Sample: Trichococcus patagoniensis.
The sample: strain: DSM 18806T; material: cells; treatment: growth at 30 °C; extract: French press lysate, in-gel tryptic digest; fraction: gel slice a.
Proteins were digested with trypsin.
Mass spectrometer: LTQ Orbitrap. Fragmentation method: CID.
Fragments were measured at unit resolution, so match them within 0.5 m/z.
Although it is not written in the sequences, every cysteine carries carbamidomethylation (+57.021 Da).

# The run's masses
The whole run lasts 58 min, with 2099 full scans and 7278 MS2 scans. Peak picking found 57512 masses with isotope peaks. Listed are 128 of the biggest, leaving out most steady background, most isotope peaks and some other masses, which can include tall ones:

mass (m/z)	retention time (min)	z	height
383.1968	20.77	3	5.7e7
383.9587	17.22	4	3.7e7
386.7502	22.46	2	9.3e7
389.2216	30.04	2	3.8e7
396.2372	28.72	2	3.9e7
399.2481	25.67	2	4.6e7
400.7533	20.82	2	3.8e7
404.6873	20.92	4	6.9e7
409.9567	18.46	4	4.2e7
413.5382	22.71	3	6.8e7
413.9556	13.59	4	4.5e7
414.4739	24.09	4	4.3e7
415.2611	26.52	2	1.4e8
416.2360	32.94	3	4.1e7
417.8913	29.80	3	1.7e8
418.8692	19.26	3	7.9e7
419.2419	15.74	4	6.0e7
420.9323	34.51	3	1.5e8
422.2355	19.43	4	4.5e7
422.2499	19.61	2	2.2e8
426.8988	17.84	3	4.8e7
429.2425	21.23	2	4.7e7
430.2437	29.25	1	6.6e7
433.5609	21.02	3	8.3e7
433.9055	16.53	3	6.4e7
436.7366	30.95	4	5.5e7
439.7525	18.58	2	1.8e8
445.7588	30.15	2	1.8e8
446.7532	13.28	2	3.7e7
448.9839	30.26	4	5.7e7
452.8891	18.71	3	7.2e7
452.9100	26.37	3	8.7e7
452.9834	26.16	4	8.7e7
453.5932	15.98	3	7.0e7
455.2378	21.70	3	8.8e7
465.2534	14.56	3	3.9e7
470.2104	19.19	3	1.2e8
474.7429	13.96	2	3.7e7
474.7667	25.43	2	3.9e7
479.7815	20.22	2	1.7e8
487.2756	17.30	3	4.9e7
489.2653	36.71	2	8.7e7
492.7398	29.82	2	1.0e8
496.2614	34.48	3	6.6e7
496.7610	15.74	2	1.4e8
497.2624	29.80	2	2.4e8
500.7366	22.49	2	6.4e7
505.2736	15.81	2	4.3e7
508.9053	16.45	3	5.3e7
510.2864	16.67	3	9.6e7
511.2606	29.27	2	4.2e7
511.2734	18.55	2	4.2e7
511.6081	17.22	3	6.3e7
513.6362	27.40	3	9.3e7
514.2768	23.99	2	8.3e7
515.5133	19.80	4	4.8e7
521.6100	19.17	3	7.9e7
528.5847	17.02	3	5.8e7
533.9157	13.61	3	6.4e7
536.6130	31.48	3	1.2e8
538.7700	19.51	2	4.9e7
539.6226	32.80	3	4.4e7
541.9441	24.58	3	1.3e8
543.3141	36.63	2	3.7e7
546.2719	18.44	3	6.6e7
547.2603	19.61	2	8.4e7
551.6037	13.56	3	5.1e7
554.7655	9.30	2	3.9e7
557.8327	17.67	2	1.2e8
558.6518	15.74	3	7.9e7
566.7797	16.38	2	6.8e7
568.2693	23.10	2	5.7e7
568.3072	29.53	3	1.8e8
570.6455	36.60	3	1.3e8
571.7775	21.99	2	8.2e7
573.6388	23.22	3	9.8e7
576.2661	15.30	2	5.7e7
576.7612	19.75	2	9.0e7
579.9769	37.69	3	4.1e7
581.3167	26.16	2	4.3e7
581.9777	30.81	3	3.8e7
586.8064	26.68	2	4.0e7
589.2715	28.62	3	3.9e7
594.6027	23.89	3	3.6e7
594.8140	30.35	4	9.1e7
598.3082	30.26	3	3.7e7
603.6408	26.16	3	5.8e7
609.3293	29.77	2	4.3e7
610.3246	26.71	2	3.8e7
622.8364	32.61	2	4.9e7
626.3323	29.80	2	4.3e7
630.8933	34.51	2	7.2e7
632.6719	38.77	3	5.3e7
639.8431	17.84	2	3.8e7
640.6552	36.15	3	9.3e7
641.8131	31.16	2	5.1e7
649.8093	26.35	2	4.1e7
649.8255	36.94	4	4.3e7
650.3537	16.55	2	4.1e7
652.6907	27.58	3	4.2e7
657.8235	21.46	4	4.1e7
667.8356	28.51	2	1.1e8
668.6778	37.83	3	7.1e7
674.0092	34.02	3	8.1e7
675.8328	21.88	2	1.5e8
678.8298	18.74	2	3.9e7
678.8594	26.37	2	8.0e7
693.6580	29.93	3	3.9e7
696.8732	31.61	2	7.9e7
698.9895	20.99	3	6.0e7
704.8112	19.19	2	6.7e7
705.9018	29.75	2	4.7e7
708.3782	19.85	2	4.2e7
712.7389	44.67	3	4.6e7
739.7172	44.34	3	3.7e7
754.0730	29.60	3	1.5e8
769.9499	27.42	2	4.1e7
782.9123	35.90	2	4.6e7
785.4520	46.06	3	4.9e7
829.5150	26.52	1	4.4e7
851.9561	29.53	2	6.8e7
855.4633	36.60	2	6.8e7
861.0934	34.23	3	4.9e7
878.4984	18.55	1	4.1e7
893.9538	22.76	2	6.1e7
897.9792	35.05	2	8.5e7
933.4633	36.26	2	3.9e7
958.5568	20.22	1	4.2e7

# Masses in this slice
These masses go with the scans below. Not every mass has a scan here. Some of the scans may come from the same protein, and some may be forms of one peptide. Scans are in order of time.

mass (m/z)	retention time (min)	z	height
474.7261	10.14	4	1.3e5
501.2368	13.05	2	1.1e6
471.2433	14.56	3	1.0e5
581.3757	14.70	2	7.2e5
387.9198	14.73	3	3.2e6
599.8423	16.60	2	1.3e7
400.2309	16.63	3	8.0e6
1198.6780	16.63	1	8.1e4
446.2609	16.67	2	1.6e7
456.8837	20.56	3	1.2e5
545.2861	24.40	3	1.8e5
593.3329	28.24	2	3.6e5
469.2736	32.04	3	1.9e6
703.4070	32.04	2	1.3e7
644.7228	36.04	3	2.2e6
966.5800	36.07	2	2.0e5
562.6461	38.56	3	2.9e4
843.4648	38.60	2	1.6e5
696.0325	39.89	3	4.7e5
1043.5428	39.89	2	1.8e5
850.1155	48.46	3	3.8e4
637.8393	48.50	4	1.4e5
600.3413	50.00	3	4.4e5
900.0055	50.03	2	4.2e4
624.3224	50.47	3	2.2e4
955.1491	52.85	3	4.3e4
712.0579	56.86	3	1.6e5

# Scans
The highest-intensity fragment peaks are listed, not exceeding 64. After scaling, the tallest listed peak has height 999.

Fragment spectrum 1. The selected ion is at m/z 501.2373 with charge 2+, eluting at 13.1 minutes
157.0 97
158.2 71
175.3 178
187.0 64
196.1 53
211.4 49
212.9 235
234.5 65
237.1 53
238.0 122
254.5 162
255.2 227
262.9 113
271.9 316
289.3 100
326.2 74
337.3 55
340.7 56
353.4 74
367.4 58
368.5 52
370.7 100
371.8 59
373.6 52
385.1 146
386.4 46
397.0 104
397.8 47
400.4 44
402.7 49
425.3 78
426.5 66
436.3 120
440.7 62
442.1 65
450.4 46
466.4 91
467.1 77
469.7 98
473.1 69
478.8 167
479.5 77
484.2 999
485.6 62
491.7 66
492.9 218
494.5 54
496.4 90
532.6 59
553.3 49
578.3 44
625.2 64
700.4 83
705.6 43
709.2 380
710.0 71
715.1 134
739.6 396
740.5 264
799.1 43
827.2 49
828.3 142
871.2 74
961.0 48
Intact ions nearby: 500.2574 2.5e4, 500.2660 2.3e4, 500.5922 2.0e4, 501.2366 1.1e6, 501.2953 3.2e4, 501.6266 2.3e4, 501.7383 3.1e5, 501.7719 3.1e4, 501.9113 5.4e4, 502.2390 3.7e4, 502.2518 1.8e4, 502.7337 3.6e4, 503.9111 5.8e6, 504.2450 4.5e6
Matches: {"MMNEAHIR": "65%"}
Matched peaks:
ion	m/z
y1	175.3
y6²⁺	370.7
y3	425.3
y4-NH3	479.5
y4	496.4
y6	739.6

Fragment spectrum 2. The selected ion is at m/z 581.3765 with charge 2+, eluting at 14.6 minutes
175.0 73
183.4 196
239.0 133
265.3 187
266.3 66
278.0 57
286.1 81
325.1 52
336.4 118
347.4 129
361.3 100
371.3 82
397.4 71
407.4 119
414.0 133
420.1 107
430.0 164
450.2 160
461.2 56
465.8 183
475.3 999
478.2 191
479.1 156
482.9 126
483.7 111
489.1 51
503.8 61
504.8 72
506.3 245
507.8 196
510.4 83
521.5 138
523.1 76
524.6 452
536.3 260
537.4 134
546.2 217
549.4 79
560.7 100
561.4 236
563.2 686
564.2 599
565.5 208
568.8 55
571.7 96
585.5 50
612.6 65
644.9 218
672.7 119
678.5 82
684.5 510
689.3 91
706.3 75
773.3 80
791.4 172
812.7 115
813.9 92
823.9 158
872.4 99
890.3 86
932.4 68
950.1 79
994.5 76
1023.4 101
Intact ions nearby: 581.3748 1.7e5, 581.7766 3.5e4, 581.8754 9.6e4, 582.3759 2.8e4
Matches: {"IVHKVTIVPR": "99%"}
Matched peaks:
ion	m/z
y1	175.0
y3	371.3
a4	450.2
b4-NH3	461.2
y8²⁺	475.3
b4	478.2
y9²⁺	524.6
a5	549.4
b6	678.5
y6	684.5
b7-H2O	773.3
b7	791.4
b8-H2O	872.4
y8-NH3	932.4

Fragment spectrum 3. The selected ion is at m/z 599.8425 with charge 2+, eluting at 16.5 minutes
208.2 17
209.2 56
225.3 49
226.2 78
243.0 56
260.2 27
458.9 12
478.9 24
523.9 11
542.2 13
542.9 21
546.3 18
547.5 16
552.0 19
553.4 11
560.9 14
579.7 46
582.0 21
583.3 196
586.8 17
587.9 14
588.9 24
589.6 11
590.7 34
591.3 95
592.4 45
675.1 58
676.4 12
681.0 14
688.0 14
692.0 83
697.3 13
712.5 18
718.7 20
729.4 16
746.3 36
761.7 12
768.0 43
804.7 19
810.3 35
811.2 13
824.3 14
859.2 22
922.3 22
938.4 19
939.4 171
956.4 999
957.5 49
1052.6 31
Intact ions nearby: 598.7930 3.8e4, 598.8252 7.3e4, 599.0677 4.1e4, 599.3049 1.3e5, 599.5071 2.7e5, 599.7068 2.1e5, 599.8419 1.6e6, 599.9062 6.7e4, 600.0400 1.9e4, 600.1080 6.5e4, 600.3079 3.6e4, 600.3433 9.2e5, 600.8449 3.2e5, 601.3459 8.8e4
Matches: {"NKPLASNVDLK": "99%"}
Matched peaks:
ion	m/z
b2-NH3	226.2
y2	260.2
y9²⁺	478.9
y10²⁺	542.9
a6	583.3
prec-H2O²⁺	590.7
y6	675.1
y7	746.3
y8	859.2
b9-NH3	922.3
b9	939.4
y9	956.4
y9 isotope	957.5
b10	1052.6

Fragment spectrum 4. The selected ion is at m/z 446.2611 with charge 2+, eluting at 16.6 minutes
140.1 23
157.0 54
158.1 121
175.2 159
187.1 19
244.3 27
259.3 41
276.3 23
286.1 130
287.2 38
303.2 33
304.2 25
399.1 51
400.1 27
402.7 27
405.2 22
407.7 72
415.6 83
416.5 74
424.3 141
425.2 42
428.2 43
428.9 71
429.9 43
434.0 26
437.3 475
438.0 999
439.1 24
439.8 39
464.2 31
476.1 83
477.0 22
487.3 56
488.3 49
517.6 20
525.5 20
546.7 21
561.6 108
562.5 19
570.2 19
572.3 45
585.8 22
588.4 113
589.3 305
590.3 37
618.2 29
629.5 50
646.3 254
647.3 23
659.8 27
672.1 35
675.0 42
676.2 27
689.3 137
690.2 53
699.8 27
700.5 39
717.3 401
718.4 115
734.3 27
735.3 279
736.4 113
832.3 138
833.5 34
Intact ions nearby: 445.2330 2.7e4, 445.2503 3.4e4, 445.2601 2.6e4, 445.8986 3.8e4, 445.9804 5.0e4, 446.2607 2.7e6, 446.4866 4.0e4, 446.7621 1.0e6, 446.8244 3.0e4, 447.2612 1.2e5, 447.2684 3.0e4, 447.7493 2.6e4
Matches: {"RFTALGAR": "99%"}
Matched peaks:
ion	m/z
y1-NH3	158.1
y1	175.2
a2	276.3
b2-H2O or y3-NH3	286.1
y3	303.2
b3	405.2
prec-H2O²⁺	437.3
prec-NH3²⁺	438.0
b4	476.1
b4 isotope	477.0
y5	487.3
y6-H2O	570.2
b5-NH3	572.3
y6	588.4
b5	589.3
b5 isotope	590.3
b6	646.3
b6 isotope	647.3
a7	689.3
b7	717.3
b7 isotope	718.4
y7	735.3
y7 isotope	736.4

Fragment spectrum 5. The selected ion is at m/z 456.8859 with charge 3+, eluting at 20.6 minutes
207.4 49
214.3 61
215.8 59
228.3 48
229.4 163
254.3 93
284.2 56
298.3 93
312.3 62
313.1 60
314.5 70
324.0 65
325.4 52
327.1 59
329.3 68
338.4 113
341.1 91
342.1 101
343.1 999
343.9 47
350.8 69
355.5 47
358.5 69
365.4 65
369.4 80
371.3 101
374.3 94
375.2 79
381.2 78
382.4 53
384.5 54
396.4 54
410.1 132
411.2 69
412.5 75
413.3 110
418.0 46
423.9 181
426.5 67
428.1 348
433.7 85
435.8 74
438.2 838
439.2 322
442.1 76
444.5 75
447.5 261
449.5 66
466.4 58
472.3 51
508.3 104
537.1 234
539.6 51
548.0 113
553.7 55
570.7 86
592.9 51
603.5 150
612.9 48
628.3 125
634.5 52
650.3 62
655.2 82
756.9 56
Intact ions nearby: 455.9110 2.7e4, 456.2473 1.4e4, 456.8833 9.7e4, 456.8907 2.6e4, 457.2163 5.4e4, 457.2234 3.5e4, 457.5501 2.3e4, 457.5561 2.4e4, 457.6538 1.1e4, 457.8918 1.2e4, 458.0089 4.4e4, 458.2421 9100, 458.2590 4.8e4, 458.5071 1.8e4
Matches: {"IDALDVDEAHDR": "90%"}
Matched peaks:
ion	m/z
b4	413.3
y10²⁺	570.7
y11²⁺	628.3

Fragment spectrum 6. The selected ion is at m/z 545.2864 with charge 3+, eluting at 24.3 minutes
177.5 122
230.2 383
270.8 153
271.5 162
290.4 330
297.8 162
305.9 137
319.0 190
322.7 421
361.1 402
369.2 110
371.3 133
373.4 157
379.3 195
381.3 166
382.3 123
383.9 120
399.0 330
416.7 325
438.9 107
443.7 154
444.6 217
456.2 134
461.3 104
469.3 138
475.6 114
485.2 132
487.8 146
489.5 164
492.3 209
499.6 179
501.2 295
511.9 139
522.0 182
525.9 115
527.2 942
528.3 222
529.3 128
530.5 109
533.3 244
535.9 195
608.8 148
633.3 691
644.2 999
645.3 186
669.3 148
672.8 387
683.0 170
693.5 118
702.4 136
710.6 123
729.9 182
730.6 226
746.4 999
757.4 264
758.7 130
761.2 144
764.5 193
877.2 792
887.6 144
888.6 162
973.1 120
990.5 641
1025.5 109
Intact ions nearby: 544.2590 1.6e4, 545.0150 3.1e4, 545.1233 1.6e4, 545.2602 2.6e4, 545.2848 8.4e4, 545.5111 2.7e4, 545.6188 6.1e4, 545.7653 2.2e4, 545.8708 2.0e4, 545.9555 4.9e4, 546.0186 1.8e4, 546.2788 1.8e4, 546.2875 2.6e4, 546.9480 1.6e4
Matches: {"GRAGGYAIMLPKEDR": "99%"}
Matched peaks:
ion	m/z
y2	290.4
y5²⁺	322.7
y6²⁺	379.3
b5	399.0
y8²⁺	501.2
b7	633.3
y5	644.2
y5 isotope	645.3
b13²⁺	672.8
b14²⁺	730.6
b8	746.4
y6	757.4
b9	877.2
y7	888.6
b10	990.5

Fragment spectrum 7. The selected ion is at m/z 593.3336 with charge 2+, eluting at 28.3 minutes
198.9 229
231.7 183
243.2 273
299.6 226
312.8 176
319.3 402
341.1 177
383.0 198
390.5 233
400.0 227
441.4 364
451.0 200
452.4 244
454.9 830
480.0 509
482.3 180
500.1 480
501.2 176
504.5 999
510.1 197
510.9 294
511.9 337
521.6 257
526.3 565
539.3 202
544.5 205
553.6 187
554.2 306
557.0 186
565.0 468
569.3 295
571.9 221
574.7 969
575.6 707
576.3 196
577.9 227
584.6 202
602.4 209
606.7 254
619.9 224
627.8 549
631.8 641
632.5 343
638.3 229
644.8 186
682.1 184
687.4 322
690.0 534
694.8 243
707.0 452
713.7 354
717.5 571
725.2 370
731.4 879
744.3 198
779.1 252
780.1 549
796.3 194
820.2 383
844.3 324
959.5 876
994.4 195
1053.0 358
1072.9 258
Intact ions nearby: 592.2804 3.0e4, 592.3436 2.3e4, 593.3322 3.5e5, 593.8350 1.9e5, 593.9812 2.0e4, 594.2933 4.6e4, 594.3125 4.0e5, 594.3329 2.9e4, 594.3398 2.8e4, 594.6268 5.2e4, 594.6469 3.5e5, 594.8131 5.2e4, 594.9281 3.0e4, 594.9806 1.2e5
Matches: {"ILDLVQNASGR": "99%"}
Matched peaks:
ion	m/z
y3	319.3
y5	504.5
b5	554.2
prec-H2O²⁺	584.6
y6	632.5
y7	731.4
b7	796.3
y8	844.3
y9	959.5
b10-NH3	994.4

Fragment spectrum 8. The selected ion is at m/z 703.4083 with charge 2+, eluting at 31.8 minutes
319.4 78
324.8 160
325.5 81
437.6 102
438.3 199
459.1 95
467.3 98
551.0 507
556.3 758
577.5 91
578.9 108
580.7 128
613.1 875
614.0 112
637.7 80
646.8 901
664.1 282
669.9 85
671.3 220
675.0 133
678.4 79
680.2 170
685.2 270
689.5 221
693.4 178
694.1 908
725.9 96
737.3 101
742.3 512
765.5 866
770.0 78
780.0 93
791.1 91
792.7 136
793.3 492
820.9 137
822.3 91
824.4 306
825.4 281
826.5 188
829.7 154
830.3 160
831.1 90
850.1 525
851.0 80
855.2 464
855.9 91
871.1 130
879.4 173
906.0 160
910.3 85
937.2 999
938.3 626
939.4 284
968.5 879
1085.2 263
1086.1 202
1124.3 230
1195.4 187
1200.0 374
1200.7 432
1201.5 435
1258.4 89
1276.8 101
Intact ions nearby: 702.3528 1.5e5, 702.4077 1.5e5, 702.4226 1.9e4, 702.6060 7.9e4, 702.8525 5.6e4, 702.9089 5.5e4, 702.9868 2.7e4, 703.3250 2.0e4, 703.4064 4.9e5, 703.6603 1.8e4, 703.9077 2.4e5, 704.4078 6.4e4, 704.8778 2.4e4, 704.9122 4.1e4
Matches: {"IPAGVLLEGPPGTGK": "99%"}
Matched peaks:
ion	m/z
y5	459.1
b6	551.0
y6	556.3
y7	613.1
y7 isotope	614.0
y14²⁺	646.8
b7	664.1
prec-H2O²⁺	694.1
y8	742.3
b8	793.3
b9	850.1
b9 isotope	851.0
y9	855.2
y10	968.5
y12	1124.3
y13	1195.4

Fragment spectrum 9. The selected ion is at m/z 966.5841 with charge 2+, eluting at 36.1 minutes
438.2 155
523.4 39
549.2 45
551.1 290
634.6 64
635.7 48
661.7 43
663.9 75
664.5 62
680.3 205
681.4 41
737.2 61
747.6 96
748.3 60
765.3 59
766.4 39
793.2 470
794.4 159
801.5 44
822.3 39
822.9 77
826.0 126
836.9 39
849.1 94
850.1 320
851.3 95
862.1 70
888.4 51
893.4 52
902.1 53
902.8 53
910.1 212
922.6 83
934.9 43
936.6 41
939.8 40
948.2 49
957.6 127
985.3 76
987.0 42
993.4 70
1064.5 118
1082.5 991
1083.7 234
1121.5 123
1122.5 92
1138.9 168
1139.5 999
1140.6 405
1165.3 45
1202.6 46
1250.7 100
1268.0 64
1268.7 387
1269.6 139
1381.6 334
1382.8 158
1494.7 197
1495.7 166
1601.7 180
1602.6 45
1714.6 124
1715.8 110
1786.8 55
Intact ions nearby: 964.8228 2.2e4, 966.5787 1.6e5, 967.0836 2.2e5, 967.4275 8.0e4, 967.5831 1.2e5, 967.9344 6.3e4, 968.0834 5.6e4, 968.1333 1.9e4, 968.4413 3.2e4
Relative to scan 8, the neutral mass is about 526.35 Da heavier. The peaks in common include scan 8's b6, b8 and b9. Shifted by that mass: that scan's y5 to 985.3 (y10 here), y6 to 1082.5 (y11 here), y7 to 1139.5 (y12 here), y8 to 1268.7 (y13 here), y9 to 1381.6 (y14 here).
Matches: {"IPAGVLLEGPPGTGKTLLAK": "99%"}
Matched peaks:
ion	m/z
b5	438.2
b6	551.1
y13²⁺	634.6
y15²⁺	747.6
a8	765.3
b8	793.2
b8 isotope	794.4
a9	822.3
y17²⁺	826.0
b9	850.1
b9 isotope	851.3
y9	888.4
y19²⁺	910.1
prec-H2O²⁺	957.6
y10	985.3
y11-H2O	1064.5
y11	1082.5
y12-H2O	1121.5
y12-H2O isotope	1122.5
y12	1139.5
y12 isotope	1140.6
b13	1202.6
y13	1268.7
y13 isotope	1269.6
y14	1381.6
y15	1494.7
y15 isotope	1495.7
b17	1601.7
b17 isotope	1602.6
b18	1714.6

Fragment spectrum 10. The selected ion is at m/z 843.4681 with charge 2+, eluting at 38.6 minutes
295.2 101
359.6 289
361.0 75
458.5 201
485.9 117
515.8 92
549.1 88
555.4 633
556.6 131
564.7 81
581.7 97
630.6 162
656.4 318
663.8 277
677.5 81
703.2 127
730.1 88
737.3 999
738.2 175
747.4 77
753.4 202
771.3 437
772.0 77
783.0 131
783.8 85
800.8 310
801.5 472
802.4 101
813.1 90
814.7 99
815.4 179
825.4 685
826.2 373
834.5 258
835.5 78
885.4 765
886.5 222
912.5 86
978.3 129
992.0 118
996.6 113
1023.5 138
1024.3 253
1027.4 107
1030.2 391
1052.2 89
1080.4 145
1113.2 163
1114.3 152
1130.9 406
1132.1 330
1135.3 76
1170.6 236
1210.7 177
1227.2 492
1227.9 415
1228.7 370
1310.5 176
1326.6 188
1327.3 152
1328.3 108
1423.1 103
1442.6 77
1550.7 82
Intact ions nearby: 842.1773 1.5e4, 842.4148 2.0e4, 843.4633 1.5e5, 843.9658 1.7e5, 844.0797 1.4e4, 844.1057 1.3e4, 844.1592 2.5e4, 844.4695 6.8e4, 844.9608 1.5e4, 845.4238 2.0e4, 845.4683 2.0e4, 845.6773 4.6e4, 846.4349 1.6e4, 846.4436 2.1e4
Matches: {"VIFVGDGINDTPVLAR": "99%"}
Matched peaks:
ion	m/z
y5	555.4
y6	656.4
y13²⁺	663.8
y14²⁺	737.3
y7-H2O	753.4
y7	771.3
b8	801.5
b8 isotope	802.4
prec-H2O²⁺	834.5
y8	885.4
y8 isotope	886.5
b10	1030.2
y11	1170.6
b12-H2O or y12-NH3	1210.7
y12	1227.9
y12 isotope	1228.7
y13	1326.6

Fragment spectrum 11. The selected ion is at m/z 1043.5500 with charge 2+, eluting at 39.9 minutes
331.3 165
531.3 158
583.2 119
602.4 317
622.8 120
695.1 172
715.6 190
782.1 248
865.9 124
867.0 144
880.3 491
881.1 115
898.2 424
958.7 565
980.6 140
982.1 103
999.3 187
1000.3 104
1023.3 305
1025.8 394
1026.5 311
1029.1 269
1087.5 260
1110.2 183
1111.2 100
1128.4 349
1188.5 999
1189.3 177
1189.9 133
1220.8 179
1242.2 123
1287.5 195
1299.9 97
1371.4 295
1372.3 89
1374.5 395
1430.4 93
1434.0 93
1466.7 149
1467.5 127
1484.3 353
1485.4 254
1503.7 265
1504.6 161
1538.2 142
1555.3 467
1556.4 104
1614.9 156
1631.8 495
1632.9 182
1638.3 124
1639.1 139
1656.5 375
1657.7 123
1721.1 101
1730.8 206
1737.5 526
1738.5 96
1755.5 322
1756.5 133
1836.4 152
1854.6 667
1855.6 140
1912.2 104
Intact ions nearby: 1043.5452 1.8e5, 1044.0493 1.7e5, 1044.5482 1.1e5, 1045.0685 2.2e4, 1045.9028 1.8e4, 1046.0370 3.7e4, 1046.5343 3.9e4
Matches: {"AGNLVQESVTENEIATVVGR": "99%"}
Matched peaks:
ion	m/z
y5	531.3
b6	583.2
y6	602.4
b7-NH3	695.1
b8-NH3	782.1
y16²⁺	865.9
b9-H2O	880.3
b9-H2O isotope	881.1
b9	898.2
y9	958.7
b10	999.3
b10 isotope	1000.3
y10	1087.5
b11	1128.4
y11	1188.5
b12	1242.2
y12	1287.5
b13	1371.4
b13 isotope	1372.3
y13	1374.5
b14-H2O	1466.7
y14	1503.7
y14 isotope	1504.6
y15	1631.8
y15 isotope	1632.9
b16	1656.5
b16 isotope	1657.7
y16	1730.8
b17	1755.5
b17 isotope	1756.5
b18	1854.6
b18 isotope	1855.6

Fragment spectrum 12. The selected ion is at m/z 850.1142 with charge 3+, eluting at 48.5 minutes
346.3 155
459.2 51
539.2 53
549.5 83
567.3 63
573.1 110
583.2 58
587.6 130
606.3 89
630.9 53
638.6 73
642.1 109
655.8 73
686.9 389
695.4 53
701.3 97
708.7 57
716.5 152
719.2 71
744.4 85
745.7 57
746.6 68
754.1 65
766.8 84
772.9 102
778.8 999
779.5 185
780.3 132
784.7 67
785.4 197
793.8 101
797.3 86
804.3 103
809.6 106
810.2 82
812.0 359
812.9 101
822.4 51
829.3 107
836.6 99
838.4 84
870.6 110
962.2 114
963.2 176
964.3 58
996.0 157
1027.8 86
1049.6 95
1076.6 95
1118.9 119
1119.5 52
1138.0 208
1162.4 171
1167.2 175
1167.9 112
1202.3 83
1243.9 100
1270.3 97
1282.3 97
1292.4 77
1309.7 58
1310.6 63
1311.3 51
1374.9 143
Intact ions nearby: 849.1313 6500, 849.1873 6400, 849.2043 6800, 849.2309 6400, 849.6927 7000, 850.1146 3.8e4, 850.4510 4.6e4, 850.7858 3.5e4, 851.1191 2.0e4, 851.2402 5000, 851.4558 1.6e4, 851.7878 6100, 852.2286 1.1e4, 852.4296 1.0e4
Matches: {"DVPDNLKDKTIFSLDMGSLIAGAK": "90%"}
Matched peaks:
ion	m/z
y4	346.3
y5	459.2
y13²⁺	655.8
y8	716.5
y21³⁺	746.6
y22³⁺	778.8
b14²⁺	793.8
y23³⁺	812.0
y21²⁺	1118.9
b21²⁺	1138.0
y12	1162.4
y22²⁺	1167.9
y13	1309.7

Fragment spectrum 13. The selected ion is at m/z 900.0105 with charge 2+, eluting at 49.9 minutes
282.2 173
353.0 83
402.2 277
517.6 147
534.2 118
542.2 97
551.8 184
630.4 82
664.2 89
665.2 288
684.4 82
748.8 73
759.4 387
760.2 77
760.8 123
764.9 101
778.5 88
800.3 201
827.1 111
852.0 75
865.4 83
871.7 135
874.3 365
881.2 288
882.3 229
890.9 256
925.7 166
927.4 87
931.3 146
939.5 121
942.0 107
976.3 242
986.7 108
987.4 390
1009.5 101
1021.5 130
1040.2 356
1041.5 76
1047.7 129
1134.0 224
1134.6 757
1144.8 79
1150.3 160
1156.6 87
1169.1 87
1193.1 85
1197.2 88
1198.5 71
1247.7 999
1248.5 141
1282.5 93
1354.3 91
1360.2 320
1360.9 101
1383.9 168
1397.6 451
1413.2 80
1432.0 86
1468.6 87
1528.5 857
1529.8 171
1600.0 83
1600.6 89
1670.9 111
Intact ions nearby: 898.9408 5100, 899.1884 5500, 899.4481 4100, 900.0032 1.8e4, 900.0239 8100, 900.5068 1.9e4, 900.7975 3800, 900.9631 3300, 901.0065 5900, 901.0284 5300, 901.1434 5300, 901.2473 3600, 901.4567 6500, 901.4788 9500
Matches: {"KAAPAIIFIDEIDAVGR": "99%"}
Matched peaks:
ion	m/z
y4	402.2
b6-H2O	534.2
y6	630.4
b7	665.2
y7	759.4
y14²⁺	764.9
y15²⁺	800.3
y8	874.3
prec-H2O²⁺	890.9
b9	925.7
y9	987.4
y10	1134.6
y11	1247.7
y11 isotope	1248.5
y12	1360.9
b13	1397.6
b14	1468.6
y14	1528.5
y15	1600.0
y16	1670.9

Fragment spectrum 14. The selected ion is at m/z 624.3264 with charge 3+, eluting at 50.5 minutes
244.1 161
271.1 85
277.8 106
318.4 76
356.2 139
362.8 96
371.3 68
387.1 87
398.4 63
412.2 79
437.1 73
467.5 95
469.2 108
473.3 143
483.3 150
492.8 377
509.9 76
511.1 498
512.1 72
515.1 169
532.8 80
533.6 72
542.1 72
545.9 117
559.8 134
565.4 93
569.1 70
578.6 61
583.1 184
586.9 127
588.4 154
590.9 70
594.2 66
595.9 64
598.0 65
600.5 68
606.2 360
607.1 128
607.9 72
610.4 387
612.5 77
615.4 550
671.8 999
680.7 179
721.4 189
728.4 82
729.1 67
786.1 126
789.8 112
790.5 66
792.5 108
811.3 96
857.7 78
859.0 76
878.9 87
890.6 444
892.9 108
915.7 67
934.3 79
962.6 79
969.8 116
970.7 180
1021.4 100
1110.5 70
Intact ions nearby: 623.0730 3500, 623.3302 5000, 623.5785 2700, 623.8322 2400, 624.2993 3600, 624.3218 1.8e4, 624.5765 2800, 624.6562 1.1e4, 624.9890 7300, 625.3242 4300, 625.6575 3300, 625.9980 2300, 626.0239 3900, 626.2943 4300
Matches: no reliable match

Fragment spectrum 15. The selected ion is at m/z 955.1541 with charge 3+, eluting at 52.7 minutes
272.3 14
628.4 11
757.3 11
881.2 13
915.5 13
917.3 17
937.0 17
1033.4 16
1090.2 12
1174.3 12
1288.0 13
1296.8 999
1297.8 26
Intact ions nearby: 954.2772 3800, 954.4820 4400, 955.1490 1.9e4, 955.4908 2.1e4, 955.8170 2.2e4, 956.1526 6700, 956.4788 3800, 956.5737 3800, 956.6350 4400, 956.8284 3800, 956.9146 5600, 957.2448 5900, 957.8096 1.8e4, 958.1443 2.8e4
Matches: {"FSDVAGAEEEKQELVEVVEFLKDPR": "60%"}
Matched peaks:
ion	m/z
y5	628.4
b23²⁺	1296.8

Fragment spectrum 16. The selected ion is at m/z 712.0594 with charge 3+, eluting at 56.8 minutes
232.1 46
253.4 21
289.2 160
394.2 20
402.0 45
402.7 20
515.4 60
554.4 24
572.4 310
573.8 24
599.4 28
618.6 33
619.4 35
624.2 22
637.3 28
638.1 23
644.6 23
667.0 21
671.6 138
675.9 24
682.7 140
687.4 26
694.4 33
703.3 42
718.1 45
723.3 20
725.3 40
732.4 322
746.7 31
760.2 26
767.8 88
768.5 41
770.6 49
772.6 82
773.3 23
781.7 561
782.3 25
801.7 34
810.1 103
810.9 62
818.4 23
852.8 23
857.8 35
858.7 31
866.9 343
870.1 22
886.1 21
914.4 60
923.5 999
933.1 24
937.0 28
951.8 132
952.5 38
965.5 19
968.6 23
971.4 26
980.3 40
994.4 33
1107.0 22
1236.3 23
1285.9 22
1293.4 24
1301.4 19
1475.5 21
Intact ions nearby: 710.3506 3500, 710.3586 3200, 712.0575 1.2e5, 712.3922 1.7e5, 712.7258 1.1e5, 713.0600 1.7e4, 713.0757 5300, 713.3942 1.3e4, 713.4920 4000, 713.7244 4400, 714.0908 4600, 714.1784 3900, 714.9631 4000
Matches: {"FLM(+15.99)TKDELLEQVVGLLGGR": "99%"}
Matched peaks:
ion	m/z
y2	232.1
y3	289.2
y5	515.4
y6	572.4
b5	637.3
y7	671.6
b11²⁺	682.7
b12²⁺	732.4
y8	770.6
b13²⁺	781.7
b14²⁺	810.1
b15²⁺	866.9
b16²⁺	923.5
b17²⁺	951.8

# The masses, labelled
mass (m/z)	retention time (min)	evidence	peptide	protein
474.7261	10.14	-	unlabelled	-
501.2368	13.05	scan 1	MMNEAHIR (uncertain)	ftsH, if the peptide is right
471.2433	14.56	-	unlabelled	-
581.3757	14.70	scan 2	IVHKVTIVPR	ftsH
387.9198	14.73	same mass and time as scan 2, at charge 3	IVHKVTIVPR	ftsH
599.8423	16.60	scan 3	NKPLASNVDLK	ftsH
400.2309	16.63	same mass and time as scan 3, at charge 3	NKPLASNVDLK	ftsH
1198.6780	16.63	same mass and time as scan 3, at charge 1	NKPLASNVDLK	ftsH
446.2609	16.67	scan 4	RFTALGAR	ftsH
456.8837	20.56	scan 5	IDALDVDEAHDR	ftsH
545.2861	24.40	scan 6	GRAGGYAIMLPKEDR	ftsH
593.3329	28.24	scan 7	ILDLVQNASGR	Cd2+/Zn2+-exporting ATPase (A0A2T5IJT8)
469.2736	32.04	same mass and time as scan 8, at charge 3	IPAGVLLEGPPGTGK	ftsH
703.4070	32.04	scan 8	IPAGVLLEGPPGTGK	ftsH
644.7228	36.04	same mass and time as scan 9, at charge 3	IPAGVLLEGPPGTGKTLLAK	ftsH
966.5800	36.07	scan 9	IPAGVLLEGPPGTGKTLLAK	ftsH
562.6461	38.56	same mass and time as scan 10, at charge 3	VIFVGDGINDTPVLAR	Cd2+/Zn2+-exporting ATPase (A0A2T5IJT8)
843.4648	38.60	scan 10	VIFVGDGINDTPVLAR	Cd2+/Zn2+-exporting ATPase (A0A2T5IJT8)
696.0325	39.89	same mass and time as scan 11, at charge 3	AGNLVQESVTENEIATVVGR	clpB
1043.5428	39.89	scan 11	AGNLVQESVTENEIATVVGR	clpB
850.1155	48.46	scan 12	DVPDNLKDKTIFSLDMGSLIAGAK	clpB
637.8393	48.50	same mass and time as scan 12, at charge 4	DVPDNLKDKTIFSLDMGSLIAGAK	clpB
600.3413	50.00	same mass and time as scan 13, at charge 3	KAAPAIIFIDEIDAVGR	ftsH
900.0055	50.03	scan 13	KAAPAIIFIDEIDAVGR	ftsH
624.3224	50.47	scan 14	unlabelled	-
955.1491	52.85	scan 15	FSDVAGAEEEKQELVEVVEFLKDPR (uncertain)	ftsH, if the peptide is right
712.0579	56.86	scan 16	FLM(+15.99)TKDELLEQVVGLLGGR	ftsH

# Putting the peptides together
- Scans 2, 3, 4, 5, 6, 8, 9, 13 and 16: 9 peptides of ATP-dependent zinc metalloprotease FtsH (ftsH, A0A2T5IPB1). These scans cover residues 215-242, 281-297, 376-386, 419-430 and 469-512 of its 703 residues. Scans 1 and 15 may belong here too.
- Scans 7 and 10: 2 peptides of Cd2+/Zn2+-exporting ATPase (C8U37_1102, A0A2T5IJT8). These scans cover residues 332-342 and 628-643 of its 737 residues.
- Scans 11 and 12: 2 peptides of Chaperone protein ClpB (clpB, A0A2T5IAE4). These scans cover residues 229-252 and 529-548 of its 873 residues.